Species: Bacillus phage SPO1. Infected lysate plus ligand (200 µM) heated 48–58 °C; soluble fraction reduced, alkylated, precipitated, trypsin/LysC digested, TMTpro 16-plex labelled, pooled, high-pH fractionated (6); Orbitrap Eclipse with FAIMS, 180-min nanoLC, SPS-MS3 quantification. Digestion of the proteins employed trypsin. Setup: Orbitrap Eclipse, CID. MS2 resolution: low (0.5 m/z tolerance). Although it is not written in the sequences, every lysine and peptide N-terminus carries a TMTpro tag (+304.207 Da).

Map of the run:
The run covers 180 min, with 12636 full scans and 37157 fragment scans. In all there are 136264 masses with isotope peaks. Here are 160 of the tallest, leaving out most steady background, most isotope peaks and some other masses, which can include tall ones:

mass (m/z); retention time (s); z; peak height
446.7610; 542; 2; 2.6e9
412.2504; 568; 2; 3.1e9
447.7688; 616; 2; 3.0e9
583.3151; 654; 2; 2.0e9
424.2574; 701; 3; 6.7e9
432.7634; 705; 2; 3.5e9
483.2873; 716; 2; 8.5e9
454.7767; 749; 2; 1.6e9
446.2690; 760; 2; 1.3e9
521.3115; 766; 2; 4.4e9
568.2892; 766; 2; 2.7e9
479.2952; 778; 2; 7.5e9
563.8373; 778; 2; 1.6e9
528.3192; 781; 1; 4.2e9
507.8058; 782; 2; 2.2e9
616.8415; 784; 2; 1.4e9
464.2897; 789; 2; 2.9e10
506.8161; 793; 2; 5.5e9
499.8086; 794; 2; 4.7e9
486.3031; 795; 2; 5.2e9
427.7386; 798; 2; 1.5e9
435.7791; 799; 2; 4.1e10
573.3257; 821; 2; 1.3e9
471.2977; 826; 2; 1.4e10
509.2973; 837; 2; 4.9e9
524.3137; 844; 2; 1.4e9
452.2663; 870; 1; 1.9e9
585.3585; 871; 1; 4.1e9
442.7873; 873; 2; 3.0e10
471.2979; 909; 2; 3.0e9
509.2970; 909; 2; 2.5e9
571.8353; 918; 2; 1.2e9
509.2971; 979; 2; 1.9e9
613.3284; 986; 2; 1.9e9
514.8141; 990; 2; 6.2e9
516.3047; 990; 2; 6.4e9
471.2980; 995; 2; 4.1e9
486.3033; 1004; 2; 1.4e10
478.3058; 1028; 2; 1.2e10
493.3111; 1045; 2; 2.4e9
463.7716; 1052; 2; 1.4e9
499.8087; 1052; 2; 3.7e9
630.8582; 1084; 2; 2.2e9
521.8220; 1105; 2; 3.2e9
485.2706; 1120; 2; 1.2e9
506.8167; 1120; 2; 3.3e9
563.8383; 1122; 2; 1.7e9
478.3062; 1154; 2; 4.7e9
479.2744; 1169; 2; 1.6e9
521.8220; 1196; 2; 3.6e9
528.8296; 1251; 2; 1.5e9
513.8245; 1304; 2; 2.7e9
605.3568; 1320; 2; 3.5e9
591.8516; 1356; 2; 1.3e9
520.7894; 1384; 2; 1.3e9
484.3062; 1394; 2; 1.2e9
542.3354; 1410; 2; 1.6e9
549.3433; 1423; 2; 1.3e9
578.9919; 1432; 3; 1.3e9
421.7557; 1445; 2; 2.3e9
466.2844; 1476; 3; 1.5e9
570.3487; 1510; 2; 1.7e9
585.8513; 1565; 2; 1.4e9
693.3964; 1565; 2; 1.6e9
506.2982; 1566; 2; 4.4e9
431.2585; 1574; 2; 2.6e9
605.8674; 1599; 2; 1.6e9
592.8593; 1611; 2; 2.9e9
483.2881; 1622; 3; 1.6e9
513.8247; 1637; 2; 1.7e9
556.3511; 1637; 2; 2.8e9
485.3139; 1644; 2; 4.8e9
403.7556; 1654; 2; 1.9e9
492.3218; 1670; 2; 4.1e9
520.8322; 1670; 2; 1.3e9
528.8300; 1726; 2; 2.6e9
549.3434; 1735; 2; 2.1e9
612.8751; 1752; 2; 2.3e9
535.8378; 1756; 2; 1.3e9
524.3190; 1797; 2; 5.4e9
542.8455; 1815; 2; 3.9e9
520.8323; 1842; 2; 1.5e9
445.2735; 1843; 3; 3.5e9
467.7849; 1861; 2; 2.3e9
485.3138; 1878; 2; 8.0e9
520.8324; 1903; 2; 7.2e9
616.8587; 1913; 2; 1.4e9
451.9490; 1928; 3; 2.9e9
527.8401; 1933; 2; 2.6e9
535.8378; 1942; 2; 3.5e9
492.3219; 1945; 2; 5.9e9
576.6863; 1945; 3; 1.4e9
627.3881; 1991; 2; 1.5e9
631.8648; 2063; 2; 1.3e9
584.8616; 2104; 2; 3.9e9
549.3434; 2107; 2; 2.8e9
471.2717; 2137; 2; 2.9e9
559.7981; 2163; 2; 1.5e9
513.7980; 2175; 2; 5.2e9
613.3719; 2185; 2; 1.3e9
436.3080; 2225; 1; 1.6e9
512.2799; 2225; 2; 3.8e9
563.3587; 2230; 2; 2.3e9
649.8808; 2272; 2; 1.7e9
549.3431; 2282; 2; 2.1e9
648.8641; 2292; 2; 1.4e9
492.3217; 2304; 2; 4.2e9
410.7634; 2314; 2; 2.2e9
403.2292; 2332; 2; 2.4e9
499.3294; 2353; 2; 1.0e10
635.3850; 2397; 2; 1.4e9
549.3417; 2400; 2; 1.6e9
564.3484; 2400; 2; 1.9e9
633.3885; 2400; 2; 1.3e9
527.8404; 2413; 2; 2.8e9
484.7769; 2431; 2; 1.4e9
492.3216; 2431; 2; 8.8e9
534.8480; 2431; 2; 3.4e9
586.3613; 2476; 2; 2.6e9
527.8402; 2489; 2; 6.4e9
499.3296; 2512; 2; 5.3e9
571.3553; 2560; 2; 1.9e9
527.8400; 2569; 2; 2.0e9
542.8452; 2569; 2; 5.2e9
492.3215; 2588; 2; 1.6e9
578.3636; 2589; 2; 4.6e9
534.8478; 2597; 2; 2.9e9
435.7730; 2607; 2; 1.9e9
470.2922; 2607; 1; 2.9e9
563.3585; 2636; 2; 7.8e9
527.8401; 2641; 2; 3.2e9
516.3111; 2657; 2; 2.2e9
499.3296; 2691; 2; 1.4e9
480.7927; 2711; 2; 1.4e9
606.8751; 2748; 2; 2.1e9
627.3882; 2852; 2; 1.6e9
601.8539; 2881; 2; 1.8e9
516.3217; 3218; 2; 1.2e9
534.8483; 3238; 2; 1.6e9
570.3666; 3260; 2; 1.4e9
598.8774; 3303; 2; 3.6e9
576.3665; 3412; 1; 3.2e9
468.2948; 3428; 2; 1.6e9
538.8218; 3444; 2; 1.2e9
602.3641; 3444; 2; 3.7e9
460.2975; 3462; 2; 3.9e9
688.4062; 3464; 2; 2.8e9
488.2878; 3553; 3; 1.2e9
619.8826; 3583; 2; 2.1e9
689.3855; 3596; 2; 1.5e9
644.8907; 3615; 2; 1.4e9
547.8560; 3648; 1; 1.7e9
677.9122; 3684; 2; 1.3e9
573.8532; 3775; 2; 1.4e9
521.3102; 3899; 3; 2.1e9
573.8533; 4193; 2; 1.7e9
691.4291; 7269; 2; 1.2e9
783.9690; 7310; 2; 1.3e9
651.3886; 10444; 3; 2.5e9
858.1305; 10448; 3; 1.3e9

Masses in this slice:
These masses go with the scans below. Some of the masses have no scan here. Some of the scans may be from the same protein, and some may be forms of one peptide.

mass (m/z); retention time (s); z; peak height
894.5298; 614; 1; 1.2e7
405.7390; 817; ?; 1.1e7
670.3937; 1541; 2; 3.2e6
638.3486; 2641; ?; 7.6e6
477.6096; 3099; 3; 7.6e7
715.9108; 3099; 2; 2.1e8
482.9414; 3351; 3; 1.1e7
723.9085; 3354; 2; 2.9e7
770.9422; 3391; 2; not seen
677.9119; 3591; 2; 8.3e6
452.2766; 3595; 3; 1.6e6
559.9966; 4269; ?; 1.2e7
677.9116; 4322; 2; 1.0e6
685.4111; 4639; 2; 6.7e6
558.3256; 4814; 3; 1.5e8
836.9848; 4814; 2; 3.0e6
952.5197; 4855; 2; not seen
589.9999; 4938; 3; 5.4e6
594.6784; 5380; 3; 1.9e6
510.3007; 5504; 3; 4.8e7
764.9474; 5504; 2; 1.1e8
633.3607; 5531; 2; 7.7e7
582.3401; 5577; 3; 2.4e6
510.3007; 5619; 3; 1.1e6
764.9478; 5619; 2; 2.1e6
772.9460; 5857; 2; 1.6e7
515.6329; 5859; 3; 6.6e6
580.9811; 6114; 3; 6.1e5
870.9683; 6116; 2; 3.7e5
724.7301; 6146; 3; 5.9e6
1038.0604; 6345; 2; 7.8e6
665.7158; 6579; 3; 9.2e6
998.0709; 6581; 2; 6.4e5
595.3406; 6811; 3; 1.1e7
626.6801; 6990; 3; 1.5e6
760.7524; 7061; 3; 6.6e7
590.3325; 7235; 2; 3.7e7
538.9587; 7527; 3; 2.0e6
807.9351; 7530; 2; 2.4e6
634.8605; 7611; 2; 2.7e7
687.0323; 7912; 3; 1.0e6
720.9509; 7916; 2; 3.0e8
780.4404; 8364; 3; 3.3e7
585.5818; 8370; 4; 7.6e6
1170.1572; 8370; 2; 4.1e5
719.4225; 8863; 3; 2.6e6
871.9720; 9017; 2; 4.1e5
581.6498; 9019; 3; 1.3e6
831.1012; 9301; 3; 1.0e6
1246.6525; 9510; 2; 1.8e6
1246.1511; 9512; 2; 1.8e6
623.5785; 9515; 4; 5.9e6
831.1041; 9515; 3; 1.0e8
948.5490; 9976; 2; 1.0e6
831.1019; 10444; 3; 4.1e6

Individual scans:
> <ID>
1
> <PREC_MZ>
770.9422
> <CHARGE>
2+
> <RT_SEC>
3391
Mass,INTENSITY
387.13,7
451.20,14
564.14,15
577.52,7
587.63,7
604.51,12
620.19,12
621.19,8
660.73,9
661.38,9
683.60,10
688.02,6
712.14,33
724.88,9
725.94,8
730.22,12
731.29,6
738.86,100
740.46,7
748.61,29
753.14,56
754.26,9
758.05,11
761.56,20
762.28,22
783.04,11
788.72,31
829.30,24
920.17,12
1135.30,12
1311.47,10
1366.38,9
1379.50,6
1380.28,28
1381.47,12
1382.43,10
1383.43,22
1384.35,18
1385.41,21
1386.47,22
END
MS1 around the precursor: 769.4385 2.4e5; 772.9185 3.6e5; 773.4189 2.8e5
Top candidate: TNTHAPVEVLR (firm, 98%)
Peak annotations: 712.14 y6+, 829.30 b5+, 761.56 parent-H2O++, 920.17 y8+, 1135.30 y10+, 730.22 a4+, 783.04 y7+, 758.05 b4+, 683.60 b10++, 1366.38 b10+, 577.52 b8++, 387.13 y3+

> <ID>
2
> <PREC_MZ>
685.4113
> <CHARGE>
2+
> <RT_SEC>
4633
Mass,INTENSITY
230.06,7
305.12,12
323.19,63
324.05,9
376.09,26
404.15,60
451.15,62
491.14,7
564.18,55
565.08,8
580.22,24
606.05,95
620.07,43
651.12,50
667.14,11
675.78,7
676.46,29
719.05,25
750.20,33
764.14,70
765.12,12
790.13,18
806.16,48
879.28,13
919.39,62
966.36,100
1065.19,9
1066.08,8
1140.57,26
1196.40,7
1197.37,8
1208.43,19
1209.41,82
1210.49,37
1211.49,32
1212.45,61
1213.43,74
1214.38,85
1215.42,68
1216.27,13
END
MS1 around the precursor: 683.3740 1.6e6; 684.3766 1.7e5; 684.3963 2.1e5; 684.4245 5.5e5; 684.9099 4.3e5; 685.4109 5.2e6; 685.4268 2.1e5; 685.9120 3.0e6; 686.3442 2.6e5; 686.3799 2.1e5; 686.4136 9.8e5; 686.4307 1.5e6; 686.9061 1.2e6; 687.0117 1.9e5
Top candidate: VSDIAEK (good, 90%)
Peak annotations: 966.36 y6+, 606.05 b3+, 764.14 y4+, 451.15 y1+, 919.39 b6+, 404.15 b1+, 651.12 y3+, 676.46 parent-H2O++, 376.09 a1+, 719.05 b4+, 580.22 y2+, 790.13 b5+, 879.28 y5+, 765.12 y4+ M+1, 491.14 b2+

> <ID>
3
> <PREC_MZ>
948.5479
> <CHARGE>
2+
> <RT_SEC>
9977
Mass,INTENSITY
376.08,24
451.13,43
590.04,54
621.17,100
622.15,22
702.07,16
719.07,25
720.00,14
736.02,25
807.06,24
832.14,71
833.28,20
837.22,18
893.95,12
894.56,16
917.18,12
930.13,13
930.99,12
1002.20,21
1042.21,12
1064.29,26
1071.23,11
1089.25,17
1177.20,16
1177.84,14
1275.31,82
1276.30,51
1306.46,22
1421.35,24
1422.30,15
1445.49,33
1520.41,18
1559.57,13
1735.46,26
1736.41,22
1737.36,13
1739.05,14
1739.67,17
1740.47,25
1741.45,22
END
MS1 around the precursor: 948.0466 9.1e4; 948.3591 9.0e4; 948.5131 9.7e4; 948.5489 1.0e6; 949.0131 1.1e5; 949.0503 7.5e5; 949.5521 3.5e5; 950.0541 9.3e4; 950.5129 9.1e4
Top candidate: AVDELLGSADGLK (firm, 99%)
Peak annotations: 621.17 y3+, 1275.31 b10+, 832.14 b5+, 590.04 b3+, 1276.30 b10+ M+1, 451.13 y1+, 1445.49 b12+, 1064.29 y8+, 736.02 y4+, 719.07 b4+, 1421.35 y11+, 376.08 b1+, 807.06 y5+, 1306.46 y10+, 622.15 y3+ M+1, 1002.20 b7+, 833.28 b5+ M+1, 1520.41 y12+, 1089.25 b8+, 702.07 y11-H2O++ or b4-NH3+, 1422.30 y11+ M+1, 720.00 b4+ M+1, 917.18 a6+, 1071.23 b8-H2O+

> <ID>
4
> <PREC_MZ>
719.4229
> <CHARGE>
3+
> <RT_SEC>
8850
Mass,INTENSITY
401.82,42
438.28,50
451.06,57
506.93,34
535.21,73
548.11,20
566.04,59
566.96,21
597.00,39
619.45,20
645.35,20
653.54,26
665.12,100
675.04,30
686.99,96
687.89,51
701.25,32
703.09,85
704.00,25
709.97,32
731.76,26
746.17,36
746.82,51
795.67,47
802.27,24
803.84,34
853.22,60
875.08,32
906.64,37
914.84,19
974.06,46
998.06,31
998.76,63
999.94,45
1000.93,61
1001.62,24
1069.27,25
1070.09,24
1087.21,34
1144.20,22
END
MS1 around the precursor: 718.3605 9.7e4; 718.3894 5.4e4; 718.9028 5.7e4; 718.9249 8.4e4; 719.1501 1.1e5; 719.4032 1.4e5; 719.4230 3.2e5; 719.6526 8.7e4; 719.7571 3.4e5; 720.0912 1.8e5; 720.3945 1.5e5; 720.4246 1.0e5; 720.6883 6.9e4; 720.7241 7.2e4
Top candidate: EQIEAVIGPIHVDK (firm, 99%)
Peak annotations: 665.12 y3+, 535.21 y7++, 853.22 b13++, 566.04 y2+, 451.06 y1+, 746.82 b11++, 795.67 b12++, 974.06 b6+, 1087.21 b7+, 875.08 b5+, 675.04 b3+, 1069.27 y7+, 802.27 y4+, 1144.20 b8+, 566.96 y2+ M+1, 548.11 y2-H2O+

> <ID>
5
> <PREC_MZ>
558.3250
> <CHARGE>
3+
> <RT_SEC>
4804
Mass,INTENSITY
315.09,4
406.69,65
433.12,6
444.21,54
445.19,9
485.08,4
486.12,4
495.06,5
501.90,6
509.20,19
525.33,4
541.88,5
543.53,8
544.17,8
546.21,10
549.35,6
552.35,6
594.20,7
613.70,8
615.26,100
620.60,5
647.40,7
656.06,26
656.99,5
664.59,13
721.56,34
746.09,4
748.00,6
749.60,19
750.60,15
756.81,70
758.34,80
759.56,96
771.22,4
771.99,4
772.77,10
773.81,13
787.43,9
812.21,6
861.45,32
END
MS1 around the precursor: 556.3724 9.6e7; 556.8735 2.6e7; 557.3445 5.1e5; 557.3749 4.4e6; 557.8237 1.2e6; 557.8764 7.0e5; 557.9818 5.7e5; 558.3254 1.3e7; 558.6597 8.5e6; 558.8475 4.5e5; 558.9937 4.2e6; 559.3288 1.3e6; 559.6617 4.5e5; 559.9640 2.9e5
Top candidate: QITVDRPDVIGR (firm, 99%)
Peak annotations: 615.26 b8++, 406.69 y7++, 444.21 y4+, 721.56 b10++, 861.45 b5+, 656.06 b9-H2O++ or y6+, 509.20 b6++, 749.60 b11++, 664.59 b9++, 546.21 b2+, 445.19 y4+ M+1, 647.40 b3+, 433.12 b1+

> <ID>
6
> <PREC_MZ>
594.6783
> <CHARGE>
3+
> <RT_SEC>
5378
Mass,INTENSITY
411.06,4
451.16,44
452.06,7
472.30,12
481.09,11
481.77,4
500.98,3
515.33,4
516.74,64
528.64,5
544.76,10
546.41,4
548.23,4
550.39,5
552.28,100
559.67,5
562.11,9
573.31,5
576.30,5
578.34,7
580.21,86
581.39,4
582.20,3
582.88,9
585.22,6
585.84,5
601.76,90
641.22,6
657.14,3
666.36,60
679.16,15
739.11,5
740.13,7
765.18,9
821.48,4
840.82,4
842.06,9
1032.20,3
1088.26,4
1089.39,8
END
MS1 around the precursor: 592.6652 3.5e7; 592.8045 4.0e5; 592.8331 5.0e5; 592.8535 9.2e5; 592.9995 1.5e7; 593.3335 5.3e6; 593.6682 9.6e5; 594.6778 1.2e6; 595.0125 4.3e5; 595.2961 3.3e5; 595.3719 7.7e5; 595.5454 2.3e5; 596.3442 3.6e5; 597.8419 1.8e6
Top candidate: VIGGGDSAAAVEK (firm, 99%)
Peak annotations: 552.28 b10++, 601.76 b11++, 580.21 y2+, 516.74 b9++, 666.36 b12++, 451.16 y1+, 679.16 y3+, 472.30 b8-H2O++, 481.09 b8++ or y7-H2O++, 562.11 y2-H2O+, 452.06 y1+ M+1, 576.30 y9++, 581.39 y2+ M+1, 546.41 a3+, 821.48 y5+

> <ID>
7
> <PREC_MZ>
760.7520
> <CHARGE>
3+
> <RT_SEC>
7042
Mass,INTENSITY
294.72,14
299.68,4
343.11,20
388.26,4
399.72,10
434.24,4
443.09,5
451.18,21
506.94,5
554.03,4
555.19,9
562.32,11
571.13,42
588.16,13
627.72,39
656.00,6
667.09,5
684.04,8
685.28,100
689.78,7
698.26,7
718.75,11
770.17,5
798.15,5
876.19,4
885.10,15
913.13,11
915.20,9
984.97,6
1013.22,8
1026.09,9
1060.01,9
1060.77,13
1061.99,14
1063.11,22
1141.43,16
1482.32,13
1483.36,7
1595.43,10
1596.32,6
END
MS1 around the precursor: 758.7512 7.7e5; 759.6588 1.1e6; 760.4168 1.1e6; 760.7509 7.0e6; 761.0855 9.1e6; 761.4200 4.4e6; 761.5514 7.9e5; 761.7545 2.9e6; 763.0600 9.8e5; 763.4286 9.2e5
Top candidate: SYTNDQQILDLPHK (firm, 99%)
Peak annotations: 685.28 y3+, 571.13 b7++, 627.72 b8++, 451.18 y1+, 343.11 y3++, 1141.43 b7+, 885.10 b5+, 294.72 y2++, 588.16 y2+, 1482.32 b10+, 562.32 b7-H2O++, 913.13 y5+, 399.72 y4++, 1595.43 b11+, 915.20 b13++, 555.19 b2+, 684.04 b9++, 1013.22 b6+, 1483.36 b10+ M+1, 698.26 y9++, 1596.32 b11+ M+1, 656.00 b3+, 770.17 b4+, 443.09 b5++, 667.09 y3-H2O+

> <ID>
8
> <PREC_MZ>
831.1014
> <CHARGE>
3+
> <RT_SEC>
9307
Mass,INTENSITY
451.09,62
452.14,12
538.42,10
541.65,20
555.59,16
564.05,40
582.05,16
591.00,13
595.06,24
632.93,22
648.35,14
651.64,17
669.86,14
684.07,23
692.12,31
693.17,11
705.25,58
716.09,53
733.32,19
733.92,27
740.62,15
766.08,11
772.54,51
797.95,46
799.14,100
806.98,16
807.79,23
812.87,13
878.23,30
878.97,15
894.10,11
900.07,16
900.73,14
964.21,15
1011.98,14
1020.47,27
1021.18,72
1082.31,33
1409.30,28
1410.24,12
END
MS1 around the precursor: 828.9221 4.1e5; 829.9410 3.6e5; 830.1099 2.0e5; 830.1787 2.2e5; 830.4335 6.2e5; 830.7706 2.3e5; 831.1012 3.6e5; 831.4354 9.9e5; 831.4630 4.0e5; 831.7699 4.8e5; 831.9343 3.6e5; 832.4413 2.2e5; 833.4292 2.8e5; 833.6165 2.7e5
Top candidate: FADNAADTADIGFDAQLK (good, 90%)
Peak annotations: 799.14 y12++, 1021.18 b17++, 451.09 y1+, 705.25 b11++, 564.05 y2+, 1082.31 y7+, 692.12 y3+, 878.23 y5+, 1409.30 b11+, 1020.47 y17++, 541.65 y7++, 900.07 b15++, 555.59 b8++, 582.05 b9-H2O++, 806.98 b13++, 964.21 b16++, 648.35 b10++, 591.00 b9++, 1410.24 b11+ M+1, 693.17 y3+ M+1, 894.10 b6+

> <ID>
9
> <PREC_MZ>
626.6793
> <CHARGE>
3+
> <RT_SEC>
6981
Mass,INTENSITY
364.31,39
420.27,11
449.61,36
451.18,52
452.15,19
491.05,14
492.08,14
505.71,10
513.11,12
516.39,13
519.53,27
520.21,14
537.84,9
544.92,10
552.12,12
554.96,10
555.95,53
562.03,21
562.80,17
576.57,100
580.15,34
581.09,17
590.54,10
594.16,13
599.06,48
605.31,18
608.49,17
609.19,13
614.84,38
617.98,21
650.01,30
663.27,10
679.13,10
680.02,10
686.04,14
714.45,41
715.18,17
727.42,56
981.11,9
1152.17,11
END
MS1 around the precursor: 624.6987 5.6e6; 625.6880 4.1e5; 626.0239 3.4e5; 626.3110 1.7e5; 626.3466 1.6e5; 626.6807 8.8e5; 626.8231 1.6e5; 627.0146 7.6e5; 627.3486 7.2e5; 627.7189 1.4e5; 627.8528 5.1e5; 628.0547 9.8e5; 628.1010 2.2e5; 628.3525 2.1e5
Top candidate: NLFSSQGIM(ox)EK (firm, 99%)
Peak annotations: 576.57 b8++, 727.42 y3+, 451.18 y1+, 714.45 b10++, 364.31 y3++, 449.61 y5++, 580.15 y2+, 650.01 b9++, 519.53 b7++, 452.15 y1+ M+1, 581.09 y2+ M+1, 491.05 b6++, 513.11 y6++, 679.13 b3+

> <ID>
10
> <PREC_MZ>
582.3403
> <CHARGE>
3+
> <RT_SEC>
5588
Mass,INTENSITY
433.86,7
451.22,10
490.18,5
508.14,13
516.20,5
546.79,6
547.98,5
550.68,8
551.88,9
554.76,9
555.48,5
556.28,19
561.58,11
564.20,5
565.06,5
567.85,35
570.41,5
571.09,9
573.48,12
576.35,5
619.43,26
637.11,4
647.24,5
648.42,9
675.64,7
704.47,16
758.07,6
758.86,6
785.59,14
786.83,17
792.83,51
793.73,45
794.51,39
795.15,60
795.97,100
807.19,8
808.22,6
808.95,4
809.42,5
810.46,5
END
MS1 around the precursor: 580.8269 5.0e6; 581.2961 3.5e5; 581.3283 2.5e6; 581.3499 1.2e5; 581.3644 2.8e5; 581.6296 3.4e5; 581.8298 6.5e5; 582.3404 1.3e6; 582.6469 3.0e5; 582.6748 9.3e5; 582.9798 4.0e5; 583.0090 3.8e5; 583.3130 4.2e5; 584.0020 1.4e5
Top candidate: EKLEELGYR (fair, 80%)
Protein: Gp0.42 (0.42, B6V2X5), if the peptide is right
Peak annotations: 619.43 b5++, 704.47 b7++, 508.14 y4+, 554.76 b4++

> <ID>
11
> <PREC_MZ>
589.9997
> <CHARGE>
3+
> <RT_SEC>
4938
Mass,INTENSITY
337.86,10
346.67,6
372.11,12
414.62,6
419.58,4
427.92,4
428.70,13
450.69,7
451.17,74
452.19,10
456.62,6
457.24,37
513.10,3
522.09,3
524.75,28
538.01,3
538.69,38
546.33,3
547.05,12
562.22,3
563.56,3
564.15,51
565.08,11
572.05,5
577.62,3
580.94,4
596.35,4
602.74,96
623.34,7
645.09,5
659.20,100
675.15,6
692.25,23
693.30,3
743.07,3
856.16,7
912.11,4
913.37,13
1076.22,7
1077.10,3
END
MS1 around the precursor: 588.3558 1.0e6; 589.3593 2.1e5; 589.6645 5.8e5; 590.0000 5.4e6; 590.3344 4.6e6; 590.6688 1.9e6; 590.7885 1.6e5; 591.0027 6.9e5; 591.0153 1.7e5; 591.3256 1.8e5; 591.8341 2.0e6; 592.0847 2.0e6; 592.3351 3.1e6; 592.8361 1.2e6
Top candidate: HADDLGYQLK (firm, 99%)
Peak annotations: 659.20 b9++, 602.74 b8++, 451.17 y1+, 564.15 y2+, 538.69 b7++, 457.24 b6++, 692.25 y3+, 428.70 b5++, 913.37 b6+, 547.05 y2-NH3+, 372.11 b4++, 565.08 y2+ M+1, 452.19 y1+ M+1, 856.16 b5+, 1076.22 b7+, 456.62 y5++, 346.67 y3++, 675.15 y3-NH3+, 743.07 b4+, 693.30 y3+ M+1, 1077.10 b7+ M+1

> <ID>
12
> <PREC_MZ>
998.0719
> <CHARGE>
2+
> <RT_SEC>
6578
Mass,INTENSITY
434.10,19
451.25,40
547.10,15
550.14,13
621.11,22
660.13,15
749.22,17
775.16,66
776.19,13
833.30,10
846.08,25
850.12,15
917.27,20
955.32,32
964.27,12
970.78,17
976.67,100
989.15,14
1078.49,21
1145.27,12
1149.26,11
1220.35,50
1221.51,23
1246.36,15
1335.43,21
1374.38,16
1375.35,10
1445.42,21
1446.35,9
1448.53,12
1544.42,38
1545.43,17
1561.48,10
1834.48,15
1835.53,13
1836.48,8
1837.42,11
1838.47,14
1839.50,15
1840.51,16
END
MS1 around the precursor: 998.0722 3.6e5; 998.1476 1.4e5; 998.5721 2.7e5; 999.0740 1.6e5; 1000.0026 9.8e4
Top candidate: EILDAANNTGAAVK (firm, 99%)
Peak annotations: 775.16 b4+, 1220.35 y10+, 451.25 y1+, 1544.42 b13+, 846.08 b5+, 1221.51 y10+ M+1, 621.11 y3+, 1335.43 y11+, 1445.42 b12+, 1078.49 y8+, 917.27 b6+, 434.10 b1+ or y1-NH3+, 1545.43 b13+ M+1, 749.22 y5+, 1374.38 b11+, 660.13 b3+, 547.10 b2+, 850.12 y6+, 1246.36 b9+, 550.14 y2+, 776.19 b4+ M+1, 1145.27 b8+, 964.27 y7+, 1448.53 y12+, 1149.26 y9+, 833.30 y6-NH3+, 1561.48 y13+, 1375.35 b11+ M+1, 1446.35 b12+ M+1

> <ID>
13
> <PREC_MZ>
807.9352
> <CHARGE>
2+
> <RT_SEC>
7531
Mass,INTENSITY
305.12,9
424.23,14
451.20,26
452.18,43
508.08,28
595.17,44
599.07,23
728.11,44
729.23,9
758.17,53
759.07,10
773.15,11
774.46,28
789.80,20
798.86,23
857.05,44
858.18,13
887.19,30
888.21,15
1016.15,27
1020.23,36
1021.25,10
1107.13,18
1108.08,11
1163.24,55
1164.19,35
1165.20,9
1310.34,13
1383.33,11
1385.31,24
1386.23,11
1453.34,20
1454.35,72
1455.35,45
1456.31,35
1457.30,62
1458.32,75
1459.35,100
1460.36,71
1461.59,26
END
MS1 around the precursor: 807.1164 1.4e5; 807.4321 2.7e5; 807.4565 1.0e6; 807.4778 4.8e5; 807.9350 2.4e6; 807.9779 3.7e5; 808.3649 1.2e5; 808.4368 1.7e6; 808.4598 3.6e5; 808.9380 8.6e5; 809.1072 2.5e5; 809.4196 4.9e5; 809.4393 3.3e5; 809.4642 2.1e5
Top candidate: FFEEYSGK (firm, 99%)
Peak annotations: 1163.24 y7+, 758.17 y4+, 857.05 b4+, 595.17 y3+, 728.11 b3+, 452.18 b1+, 1020.23 b5+, 1164.19 y7+ M+1, 887.19 y5+, 508.08 y2+, 1016.15 y6+, 451.20 y1+, 599.07 b2+, 798.86 parent-H2O++, 1107.13 b6+, 888.21 y5+ M+1, 424.23 a1+, 858.18 b4+ M+1, 1108.08 b6+ M+1, 1021.25 b5+ M+1, 759.07 y4+ M+1, 729.23 b3+ M+1

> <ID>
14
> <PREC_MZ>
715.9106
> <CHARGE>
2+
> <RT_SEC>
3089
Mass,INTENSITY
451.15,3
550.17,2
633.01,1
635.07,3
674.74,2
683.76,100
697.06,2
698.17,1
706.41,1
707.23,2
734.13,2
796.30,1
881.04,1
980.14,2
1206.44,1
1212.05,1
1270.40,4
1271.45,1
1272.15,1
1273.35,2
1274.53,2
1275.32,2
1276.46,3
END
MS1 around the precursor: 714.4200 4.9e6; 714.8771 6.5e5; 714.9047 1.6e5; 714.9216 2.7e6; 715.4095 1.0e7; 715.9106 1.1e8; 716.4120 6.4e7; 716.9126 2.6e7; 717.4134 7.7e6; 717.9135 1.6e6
Top candidate: SNEVM(ox)VK (good, 90%)
Peak annotations: 451.15 y1+, 635.07 b3+, 697.06 y3+, 734.13 b4+, 550.17 y2+

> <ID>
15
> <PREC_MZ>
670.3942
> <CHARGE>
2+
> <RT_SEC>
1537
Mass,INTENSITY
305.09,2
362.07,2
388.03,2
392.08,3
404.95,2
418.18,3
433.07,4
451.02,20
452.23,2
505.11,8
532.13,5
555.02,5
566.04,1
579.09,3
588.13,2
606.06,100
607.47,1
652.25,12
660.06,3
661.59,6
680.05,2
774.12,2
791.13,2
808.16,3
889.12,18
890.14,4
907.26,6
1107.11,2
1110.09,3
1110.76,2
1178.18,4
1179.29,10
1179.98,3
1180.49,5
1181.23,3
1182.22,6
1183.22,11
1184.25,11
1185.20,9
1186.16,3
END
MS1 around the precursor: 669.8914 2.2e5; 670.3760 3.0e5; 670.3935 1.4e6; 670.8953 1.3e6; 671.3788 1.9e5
Top candidate: GAVQNDK (firm, 99%)
Peak annotations: 451.02 y1+, 889.12 b6+, 907.26 y5+, 532.13 b3+, 890.14 b6+ M+1, 808.16 y4+, 660.06 b4+, 362.07 b1+, 680.05 y3+, 774.12 b5+, 791.13 y4-NH3+, 566.04 y2+

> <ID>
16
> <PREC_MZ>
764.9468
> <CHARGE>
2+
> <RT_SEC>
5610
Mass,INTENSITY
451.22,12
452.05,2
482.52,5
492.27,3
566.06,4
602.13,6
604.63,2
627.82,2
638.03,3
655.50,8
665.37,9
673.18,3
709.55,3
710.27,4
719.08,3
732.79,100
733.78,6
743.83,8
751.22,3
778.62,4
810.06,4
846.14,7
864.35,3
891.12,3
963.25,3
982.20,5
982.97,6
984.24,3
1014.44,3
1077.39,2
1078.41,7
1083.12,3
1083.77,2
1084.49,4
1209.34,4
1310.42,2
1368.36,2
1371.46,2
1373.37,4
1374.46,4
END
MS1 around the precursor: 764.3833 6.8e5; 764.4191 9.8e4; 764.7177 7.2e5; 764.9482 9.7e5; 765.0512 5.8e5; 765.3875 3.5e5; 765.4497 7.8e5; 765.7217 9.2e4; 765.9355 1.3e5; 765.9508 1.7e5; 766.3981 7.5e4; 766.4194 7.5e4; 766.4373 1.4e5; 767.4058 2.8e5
Top candidate: M(ox)GEIIVDK (firm, 99%)
Peak annotations: 451.22 y1+, 665.37 y3+, 1078.41 b7+, 566.06 y2+, 638.03 b3+, 864.35 b5+, 751.22 b4+, 963.25 b6+, 1077.39 y7+

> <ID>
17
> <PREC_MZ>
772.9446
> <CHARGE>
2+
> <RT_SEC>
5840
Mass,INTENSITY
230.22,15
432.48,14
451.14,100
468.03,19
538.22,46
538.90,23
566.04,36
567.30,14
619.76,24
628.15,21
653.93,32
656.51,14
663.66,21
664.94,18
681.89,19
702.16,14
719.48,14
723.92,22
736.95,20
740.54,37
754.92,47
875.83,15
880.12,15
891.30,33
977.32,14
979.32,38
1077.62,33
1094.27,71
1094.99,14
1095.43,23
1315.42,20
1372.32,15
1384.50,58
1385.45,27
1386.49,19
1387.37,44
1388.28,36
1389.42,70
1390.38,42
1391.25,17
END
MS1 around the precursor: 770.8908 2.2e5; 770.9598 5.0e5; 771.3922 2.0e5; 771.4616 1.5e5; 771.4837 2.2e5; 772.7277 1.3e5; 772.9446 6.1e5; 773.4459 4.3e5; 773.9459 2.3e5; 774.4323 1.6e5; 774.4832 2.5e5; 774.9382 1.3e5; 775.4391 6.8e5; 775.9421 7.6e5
Compared with scan 16, the neutral mass is about 16.00 Da heavier. Recurring here: that scan's y1+, y2+, y3+ and y7+. Moved by the same mass: that scan's b3+ to 653.93, b5+ to 880.12, b6+ to 979.32, b7+ to 1094.27.
Top candidate: M(diox)GEIIVDK (good, 90%)
Peak annotations: 451.14 y1+, 1094.27 b7+, 979.32 b6+, 566.04 y2+, 1077.62 y7+, 891.30 y5+, 653.93 b3+, 468.03 b1+, 664.94 y3+, 880.12 b5+

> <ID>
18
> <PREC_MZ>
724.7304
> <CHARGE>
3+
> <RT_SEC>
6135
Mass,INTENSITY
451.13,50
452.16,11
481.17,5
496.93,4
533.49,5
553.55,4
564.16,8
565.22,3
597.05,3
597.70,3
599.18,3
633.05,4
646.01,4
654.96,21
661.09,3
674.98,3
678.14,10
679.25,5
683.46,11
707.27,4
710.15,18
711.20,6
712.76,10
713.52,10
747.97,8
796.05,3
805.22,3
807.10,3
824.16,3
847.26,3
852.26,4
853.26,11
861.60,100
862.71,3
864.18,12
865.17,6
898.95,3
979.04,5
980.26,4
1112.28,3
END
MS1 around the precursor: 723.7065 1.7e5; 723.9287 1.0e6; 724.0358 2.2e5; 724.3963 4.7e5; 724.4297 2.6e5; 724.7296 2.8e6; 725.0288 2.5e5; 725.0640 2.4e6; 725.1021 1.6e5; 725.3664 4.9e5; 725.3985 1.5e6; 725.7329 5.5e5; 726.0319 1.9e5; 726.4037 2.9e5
Top candidate: EYLPTASNQGENLK (firm, 99%)
Peak annotations: 861.60 b13++, 451.13 y1+, 654.96 b9++, 710.15 b3+, 864.18 y5+, 452.16 y1+ M+1, 683.46 y10++ or b10++, 678.14 y3+, 564.16 y2+, 711.20 b3+ M+1, 865.17 y5+ M+1, 679.25 y3+ M+1, 553.55 y7++, 847.26 y5-NH3+, 565.22 y2+ M+1

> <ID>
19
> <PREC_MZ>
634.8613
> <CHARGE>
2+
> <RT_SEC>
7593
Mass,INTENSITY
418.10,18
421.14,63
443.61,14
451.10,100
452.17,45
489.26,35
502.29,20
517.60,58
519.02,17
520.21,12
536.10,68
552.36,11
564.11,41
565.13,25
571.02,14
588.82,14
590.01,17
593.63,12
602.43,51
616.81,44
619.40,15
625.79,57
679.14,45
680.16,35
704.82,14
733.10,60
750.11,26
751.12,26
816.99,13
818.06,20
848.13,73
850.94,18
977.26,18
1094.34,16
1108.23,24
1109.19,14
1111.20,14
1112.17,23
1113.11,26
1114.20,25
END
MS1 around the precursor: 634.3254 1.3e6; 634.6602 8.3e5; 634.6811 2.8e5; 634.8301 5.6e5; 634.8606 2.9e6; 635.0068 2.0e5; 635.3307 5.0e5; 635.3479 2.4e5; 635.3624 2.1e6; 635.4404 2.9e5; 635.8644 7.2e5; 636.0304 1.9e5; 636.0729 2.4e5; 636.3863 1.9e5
Top candidate: LTVDDFVR (good, 95%)
Peak annotations: 848.13 b5+, 536.10 y4+, 421.14 y3+, 733.10 b4+, 625.79 parent-H2O++, 750.11 y6+, 977.26 b6-H2O+, 418.10 b1+, 519.02 b2+ or y4-NH3+, 1094.34 b7+

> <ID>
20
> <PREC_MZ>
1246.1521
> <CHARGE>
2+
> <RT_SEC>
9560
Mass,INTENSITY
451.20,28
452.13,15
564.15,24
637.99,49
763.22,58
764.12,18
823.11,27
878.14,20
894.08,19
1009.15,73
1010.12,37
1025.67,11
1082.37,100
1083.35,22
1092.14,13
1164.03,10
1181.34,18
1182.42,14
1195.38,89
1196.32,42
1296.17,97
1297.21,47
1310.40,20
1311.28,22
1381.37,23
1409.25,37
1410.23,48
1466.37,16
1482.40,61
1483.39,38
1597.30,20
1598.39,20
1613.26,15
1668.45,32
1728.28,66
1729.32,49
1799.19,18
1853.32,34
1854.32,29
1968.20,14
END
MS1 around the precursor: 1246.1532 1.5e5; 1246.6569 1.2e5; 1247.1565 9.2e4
The same neutral mass as scan 8, in a different charge state, but 4 min later. The peaks in common include that scan's b6+, b11+, y1+, y2+, y5+ and y7+.
Top candidate: FADNAADTADIGFDAQLK (firm, 99%)
Peak annotations: 1082.37 y7+, 1296.17 b10+, 1195.38 y8+, 1009.15 b7+, 1482.40 y11+, 763.22 y4+, 637.99 b3+, 1297.21 b10+ M+1, 1196.32 y8+ M+1, 1483.39 y11+ M+1, 1010.12 b7+ M+1, 1409.25 b11+, 1668.45 y13+, 451.20 y1+, 823.11 b5+, 564.15 y2+, 1381.37 y10+, 1083.35 y7+ M+1, 878.14 y5+, 1310.40 y9+, 894.08 b6+, 764.12 y4+ M+1, 1181.34 b9+, 1466.37 b12+, 1182.42 b9+ M+1, 1092.14 b8-H2O+

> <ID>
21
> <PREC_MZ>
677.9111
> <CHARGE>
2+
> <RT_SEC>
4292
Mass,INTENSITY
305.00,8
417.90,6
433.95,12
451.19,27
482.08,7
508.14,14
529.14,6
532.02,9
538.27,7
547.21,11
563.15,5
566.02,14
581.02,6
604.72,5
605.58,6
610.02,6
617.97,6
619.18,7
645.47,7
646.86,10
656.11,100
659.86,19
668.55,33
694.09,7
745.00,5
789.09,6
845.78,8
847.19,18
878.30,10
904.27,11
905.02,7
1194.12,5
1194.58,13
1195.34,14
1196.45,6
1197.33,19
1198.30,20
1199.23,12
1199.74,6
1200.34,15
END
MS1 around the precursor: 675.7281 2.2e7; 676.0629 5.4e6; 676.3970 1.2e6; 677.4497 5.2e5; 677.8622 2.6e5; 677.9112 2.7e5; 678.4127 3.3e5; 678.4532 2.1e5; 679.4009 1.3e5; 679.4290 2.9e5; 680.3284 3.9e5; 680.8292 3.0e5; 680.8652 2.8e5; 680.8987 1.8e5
Top candidate: ELVNSGK (good, 90%)
Peak annotations: 668.55 parent-H2O++, 451.19 y1+, 847.19 b5+, 508.14 y2+, 433.95 b1+, 904.27 b6+, 547.21 b2+, 529.14 b2-H2O+

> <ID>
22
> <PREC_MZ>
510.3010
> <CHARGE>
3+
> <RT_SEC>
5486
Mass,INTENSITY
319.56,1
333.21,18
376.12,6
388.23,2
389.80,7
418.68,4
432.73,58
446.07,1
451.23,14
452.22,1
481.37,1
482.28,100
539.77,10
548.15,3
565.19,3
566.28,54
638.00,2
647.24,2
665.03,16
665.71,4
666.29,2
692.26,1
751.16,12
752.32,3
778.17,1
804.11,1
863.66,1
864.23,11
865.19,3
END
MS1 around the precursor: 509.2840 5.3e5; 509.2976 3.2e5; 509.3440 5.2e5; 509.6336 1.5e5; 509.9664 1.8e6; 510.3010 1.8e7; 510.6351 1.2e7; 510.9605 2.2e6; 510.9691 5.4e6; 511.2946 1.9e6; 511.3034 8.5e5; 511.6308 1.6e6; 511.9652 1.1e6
Same neutral mass as scan 16, in a different charge state, but 2 min earlier. The peaks in common include that scan's b3+, b4+, b5+, y1+, y2+ and y3+.
Top candidate: M(ox)GEIIVDK (firm, 99%)
Peak annotations: 482.28 b6++, 432.73 b5++, 566.28 y2+, 333.21 y3++, 665.03 y3+, 451.23 y1+, 751.16 b4+, 864.23 b5+, 539.77 b7++, 389.80 y4++, 376.12 b4++, 865.19 b5+ M+1, 548.15 y2-H2O+, 752.32 b4+ M+1, 638.00 b3+

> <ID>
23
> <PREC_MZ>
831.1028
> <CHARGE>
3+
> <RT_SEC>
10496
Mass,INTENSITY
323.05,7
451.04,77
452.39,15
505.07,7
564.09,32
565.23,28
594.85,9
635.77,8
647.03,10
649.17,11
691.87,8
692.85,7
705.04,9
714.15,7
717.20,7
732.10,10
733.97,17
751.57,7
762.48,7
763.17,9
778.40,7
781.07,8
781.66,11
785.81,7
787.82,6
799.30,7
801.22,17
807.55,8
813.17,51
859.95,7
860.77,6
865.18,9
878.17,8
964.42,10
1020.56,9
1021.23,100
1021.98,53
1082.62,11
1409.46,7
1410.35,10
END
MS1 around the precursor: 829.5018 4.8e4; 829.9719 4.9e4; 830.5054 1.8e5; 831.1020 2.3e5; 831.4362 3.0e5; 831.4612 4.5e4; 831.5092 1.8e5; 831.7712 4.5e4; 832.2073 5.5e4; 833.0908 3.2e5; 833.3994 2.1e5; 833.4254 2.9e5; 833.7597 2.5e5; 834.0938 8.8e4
The same neutral mass as scan 20, at another charge, but 16 min later. Recurring here: scan 20's b11+, y1+, y2+, y4+, y5+ and y7+.
Top candidate: FADNAADTADIGFDAQLK (firm, 99%)
Peak annotations: 1021.23 b17++, 451.04 y1+, 564.09 y2+, 733.97 b12++, 1082.62 y7+, 649.17 b10++, 647.03 y9-H2O++ or y9-NH3++, 964.42 b16++, 865.18 b14++, 1020.56 y17++, 705.04 b11++, 763.17 y4+, 807.55 b13++, 878.17 y5+, 799.30 y12++, 1409.46 b11+

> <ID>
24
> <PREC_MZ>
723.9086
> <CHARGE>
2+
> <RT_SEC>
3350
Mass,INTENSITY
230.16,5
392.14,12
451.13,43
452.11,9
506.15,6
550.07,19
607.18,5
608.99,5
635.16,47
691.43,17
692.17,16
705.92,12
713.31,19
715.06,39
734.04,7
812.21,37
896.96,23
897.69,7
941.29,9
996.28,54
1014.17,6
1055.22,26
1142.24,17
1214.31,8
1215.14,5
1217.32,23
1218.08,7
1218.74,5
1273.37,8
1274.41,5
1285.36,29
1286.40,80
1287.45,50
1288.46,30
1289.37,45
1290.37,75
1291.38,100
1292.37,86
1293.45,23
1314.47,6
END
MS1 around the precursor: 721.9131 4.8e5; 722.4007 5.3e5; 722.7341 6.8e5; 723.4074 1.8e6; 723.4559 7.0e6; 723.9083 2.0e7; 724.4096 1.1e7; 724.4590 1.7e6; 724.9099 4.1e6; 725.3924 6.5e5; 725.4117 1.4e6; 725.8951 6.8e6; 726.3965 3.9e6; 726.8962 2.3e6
Compared with scan 14, this peptide measures about 16.00 Da heavier. Shared peaks include scan 14's b3+, b4+, y1+ and y2+. Moved by the same mass: scan 14's y3+ to 713.31.
Top candidate: SNEVM(diox)VK (good, 90%)
Peak annotations: 996.28 b6+, 635.16 b3+, 451.13 y1+, 715.06 parent-H2O++, 812.21 y4+, 1055.22 y6+, 896.96 b5+, 550.07 y2+, 713.31 y3+, 392.14 b1+, 452.11 y1+ M+1, 941.29 y5+, 734.04 b4+, 506.15 b2+, 607.18 a3+

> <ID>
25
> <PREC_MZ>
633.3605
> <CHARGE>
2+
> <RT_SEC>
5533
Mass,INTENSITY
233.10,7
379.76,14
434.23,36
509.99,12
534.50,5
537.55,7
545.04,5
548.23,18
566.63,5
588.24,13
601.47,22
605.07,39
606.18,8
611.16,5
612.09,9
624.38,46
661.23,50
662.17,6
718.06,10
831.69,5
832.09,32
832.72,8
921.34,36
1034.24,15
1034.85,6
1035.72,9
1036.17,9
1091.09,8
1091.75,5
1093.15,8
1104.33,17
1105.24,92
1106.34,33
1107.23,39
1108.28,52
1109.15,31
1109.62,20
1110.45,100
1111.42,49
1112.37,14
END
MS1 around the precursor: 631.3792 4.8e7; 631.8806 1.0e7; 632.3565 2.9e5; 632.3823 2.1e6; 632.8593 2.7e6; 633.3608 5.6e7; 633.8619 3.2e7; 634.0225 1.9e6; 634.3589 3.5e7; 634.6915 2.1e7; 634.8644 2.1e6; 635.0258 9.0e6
Top candidate: ENLPYLGR (firm, 99%)
Peak annotations: 661.23 b3+, 624.38 parent-H2O++, 605.07 y5+, 921.34 b5+, 434.23 b1+, 832.09 y7+, 548.23 b2+, 1034.24 b6+, 588.24 y5-NH3+, 718.06 y6+, 606.18 y5+ M+1, 662.17 b3+ M+1

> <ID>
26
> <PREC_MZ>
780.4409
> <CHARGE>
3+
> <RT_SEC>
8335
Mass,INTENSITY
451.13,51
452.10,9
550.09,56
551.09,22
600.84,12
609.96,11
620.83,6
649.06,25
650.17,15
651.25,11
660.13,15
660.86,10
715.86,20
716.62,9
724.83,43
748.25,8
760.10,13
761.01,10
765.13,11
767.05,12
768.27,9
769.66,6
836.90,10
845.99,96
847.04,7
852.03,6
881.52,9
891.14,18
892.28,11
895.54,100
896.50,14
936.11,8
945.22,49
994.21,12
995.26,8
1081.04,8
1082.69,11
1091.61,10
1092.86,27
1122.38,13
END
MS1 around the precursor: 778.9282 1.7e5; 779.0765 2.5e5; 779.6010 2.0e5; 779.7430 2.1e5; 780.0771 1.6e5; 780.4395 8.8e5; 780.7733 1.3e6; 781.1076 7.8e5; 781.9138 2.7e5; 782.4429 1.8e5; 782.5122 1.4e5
Top candidate: VFTDQVSHTELEVVK (firm, 99%)
Protein: Gp0.42 (0.42, B6V2X5)
Peak annotations: 895.54 b13++, 845.99 b12++, 550.09 y2+, 451.13 y1+, 945.22 b14++, 724.83 b10++, 649.06 y3+, 891.14 y5+, 660.13 b9++, 767.05 b4+, 994.21 b6+, 609.96 b8++, 892.28 y5+ M+1, 452.10 y1+ M+1, 995.26 b6+ M+1, 620.83 y8-H2O++

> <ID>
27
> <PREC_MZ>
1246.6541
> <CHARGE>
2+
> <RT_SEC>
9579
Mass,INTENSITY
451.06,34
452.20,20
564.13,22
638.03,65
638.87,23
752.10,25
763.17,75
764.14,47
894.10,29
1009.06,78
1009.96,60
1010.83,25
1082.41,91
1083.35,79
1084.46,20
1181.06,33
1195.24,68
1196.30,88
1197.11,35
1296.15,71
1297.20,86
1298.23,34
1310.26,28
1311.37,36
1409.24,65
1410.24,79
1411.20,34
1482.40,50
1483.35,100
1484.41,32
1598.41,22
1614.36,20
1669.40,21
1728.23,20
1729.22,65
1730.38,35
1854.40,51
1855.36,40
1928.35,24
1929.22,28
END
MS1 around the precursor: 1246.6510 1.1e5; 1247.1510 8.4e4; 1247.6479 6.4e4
Top candidate: FADNAADTADIGFDAQLK isolated at M+1 (firm, 98%)
Peak annotations: 1082.41 y7+, 1009.06 b7+, 763.17 y4+, 1296.15 b10+, 1195.24 y8+, 1409.24 b11+, 638.03 b3+, 1009.96 b7+ M+1, 1482.40 y11+, 764.14 y4+ M+1, 451.06 y1+, 894.10 b6+, 1310.26 y9+, 752.10 b4+, 638.87 b3+ M+1, 564.13 y2+

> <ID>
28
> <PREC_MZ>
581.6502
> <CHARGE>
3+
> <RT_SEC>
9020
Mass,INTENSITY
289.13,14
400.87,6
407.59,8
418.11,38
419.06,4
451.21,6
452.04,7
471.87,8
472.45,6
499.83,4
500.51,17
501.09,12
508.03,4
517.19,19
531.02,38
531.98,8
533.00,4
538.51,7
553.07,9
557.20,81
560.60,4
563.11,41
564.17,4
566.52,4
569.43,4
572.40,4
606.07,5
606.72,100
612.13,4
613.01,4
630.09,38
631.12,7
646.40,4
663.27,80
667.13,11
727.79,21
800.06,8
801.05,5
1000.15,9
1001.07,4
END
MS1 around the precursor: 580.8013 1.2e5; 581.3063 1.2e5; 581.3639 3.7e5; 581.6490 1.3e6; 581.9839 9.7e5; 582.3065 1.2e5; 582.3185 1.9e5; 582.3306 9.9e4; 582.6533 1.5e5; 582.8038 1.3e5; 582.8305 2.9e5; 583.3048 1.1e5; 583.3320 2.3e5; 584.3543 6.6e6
Top candidate: AYGAFEGIVLENR (firm, 99%)
Peak annotations: 606.72 b9++, 557.20 b8++, 663.27 b10++, 630.09 y5+, 531.02 y4+, 418.11 y3+, 727.79 b11++, 500.51 b7++, 289.13 y2+, 667.13 b4+, 1000.15 b7+, 407.59 b5++, 800.06 y7+, 531.98 y4+ M+1, 631.12 y5+ M+1, 538.51 y9++, 801.05 y7+ M+1, 419.06 y3+ M+1, 1001.07 b7+ M+1, 613.01 y5-NH3+, 612.13 y5-H2O+

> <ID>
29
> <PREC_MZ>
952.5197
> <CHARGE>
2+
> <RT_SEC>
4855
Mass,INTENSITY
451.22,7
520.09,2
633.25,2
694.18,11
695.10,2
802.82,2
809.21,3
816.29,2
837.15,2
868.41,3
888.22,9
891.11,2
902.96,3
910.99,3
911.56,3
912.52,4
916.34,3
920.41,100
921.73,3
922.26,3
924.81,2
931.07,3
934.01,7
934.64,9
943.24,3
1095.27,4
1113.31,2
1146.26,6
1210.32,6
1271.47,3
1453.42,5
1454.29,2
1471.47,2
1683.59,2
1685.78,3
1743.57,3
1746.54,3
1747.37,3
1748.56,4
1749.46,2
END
Top candidate: QSLSM(ox)VEDSGVK (good, 95%)
Peak annotations: 920.41 y6-H2O+, 694.18 y4+, 451.22 y1+, 1210.32 b8+, 1095.27 b7+, 943.24 parent-H2O++, 1271.47 y9+, 809.21 y5+, 695.10 y4+ M+1, 633.25 b3+, 1471.47 y11+, 520.09 b2+

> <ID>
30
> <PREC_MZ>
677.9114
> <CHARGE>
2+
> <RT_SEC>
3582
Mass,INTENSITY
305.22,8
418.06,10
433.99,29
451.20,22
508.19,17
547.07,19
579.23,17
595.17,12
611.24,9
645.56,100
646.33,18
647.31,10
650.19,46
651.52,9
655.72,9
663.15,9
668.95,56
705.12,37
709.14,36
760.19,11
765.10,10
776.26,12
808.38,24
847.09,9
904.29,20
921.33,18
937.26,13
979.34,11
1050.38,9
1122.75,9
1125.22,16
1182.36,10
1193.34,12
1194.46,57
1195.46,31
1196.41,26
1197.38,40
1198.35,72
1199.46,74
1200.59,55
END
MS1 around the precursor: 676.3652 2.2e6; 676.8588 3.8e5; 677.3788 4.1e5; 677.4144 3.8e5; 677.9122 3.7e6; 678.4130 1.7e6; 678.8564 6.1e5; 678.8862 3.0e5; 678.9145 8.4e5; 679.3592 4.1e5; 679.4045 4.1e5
Same precursor as scan 21, but 12 min earlier. Recurring here: that scan's b1+, b2+, b5+, b6+, y1+ and y2+.
Top candidate: ELVNSGK (firm, 99%)
Peak annotations: 668.95 parent-H2O++, 709.14 y4+, 433.99 b1+, 808.38 y5+, 451.20 y1+, 904.29 b6+, 547.07 b2+, 921.33 y6+, 508.19 y2+, 595.17 y3+, 760.19 b4+, 847.09 b5+

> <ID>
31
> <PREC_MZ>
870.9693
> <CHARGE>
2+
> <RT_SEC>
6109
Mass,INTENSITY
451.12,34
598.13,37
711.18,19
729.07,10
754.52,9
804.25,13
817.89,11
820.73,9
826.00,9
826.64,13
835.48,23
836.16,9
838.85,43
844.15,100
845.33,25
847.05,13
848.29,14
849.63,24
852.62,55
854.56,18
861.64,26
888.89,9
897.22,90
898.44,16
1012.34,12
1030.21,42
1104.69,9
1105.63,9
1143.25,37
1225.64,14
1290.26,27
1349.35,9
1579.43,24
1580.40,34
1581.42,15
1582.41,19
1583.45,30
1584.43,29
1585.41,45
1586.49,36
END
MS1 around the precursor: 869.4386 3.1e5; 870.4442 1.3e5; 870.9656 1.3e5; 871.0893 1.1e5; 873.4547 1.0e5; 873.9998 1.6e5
Top candidate: SSSYDGEIFK (firm, 98%)
Peak annotations: 844.15 b5+, 897.22 y5+, 1030.21 b7+, 1143.25 b8+, 598.13 y2+, 451.12 y1+, 1290.26 b9+, 861.64 parent-H2O++, 845.33 b5+ M+1, 711.18 y3+, 1012.34 y6+, 729.07 b4+, 1349.35 y9+

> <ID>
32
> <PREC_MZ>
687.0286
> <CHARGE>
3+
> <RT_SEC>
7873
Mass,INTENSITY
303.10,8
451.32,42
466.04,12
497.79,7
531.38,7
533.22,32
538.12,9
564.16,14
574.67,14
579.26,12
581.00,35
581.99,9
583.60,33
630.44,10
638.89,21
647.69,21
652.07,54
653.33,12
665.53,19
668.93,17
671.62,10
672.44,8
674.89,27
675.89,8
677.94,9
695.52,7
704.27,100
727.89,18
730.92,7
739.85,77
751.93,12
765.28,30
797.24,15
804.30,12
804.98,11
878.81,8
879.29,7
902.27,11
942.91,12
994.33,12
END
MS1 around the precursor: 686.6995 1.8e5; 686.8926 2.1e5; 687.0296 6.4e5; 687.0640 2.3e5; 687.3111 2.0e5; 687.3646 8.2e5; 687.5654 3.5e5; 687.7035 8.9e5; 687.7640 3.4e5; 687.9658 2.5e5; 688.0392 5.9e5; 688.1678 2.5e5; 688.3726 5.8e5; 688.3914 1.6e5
Top candidate: LLENQYTQIADYQR (firm, 99%)
Peak annotations: 704.27 b9++, 739.85 b10++, 652.07 y5+, 581.00 y4+, 583.60 b7++, 533.22 b6++, 765.28 y6+, 638.89 b8-H2O++, 647.69 b8++, 797.24 b11++, 574.67 b7-H2O++, 994.33 y8+, 942.91 b13++, 579.26 y9++, 466.04 y3+, 902.27 b5+, 581.99 y4+ M+1, 878.81 b12++, 303.10 y2+, 531.38 b2+, 730.92 b10-H2O++, 497.79 y8++

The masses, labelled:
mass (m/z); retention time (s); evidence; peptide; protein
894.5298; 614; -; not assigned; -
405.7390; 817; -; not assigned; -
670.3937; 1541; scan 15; GAVQNDK; -
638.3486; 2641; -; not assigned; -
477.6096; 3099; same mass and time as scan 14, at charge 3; SNEVM(ox)VK; -
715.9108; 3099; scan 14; SNEVM(ox)VK; -
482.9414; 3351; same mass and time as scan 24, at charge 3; SNEVM(diox)VK; -
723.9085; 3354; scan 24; SNEVM(diox)VK; -
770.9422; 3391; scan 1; TNTHAPVEVLR; -
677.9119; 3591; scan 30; ELVNSGK; -
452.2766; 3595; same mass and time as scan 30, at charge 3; ELVNSGK; -
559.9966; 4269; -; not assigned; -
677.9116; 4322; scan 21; ELVNSGK; -
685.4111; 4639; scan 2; VSDIAEK; -
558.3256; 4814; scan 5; QITVDRPDVIGR; -
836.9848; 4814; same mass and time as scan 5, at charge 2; QITVDRPDVIGR; -
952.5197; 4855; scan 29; QSLSM(ox)VEDSGVK; -
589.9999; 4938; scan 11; HADDLGYQLK; -
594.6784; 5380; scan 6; VIGGGDSAAAVEK; -
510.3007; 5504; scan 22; M(ox)GEIIVDK; -
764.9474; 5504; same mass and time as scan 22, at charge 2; M(ox)GEIIVDK; -
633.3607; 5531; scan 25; ENLPYLGR; -
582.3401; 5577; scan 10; EKLEELGYR (uncertain); Gp0.42 (B6V2X5), if the peptide is right
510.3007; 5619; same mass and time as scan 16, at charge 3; M(ox)GEIIVDK; -
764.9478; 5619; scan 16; M(ox)GEIIVDK; -
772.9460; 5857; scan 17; M(diox)GEIIVDK; -
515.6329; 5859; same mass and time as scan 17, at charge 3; M(diox)GEIIVDK; -
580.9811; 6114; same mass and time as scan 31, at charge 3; SSSYDGEIFK; -
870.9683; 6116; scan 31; SSSYDGEIFK; -
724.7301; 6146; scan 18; EYLPTASNQGENLK; -
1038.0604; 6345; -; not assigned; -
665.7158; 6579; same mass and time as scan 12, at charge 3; EILDAANNTGAAVK; -
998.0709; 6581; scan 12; EILDAANNTGAAVK; -
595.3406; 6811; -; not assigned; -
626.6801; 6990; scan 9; NLFSSQGIM(ox)EK; -
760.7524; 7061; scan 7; SYTNDQQILDLPHK; -
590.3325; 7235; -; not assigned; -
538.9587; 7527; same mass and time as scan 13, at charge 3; FFEEYSGK; -
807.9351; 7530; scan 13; FFEEYSGK; -
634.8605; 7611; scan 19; LTVDDFVR; -
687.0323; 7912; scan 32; LLENQYTQIADYQR; -
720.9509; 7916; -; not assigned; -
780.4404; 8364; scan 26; VFTDQVSHTELEVVK; Gp0.42 (B6V2X5)
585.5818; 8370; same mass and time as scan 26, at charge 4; VFTDQVSHTELEVVK; Gp0.42 (B6V2X5)
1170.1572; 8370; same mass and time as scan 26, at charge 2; VFTDQVSHTELEVVK; Gp0.42 (B6V2X5)
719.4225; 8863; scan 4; EQIEAVIGPIHVDK; -
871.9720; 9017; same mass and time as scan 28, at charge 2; AYGAFEGIVLENR; -
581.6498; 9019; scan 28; AYGAFEGIVLENR; -
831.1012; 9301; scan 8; FADNAADTADIGFDAQLK; -
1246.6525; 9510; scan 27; FADNAADTADIGFDAQLK isolated at M+1; -
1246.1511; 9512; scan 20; FADNAADTADIGFDAQLK; -
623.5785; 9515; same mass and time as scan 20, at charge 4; FADNAADTADIGFDAQLK; -
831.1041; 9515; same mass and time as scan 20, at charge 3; FADNAADTADIGFDAQLK; -
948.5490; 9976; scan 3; AVDELLGSADGLK; -
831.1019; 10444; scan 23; FADNAADTADIGFDAQLK; -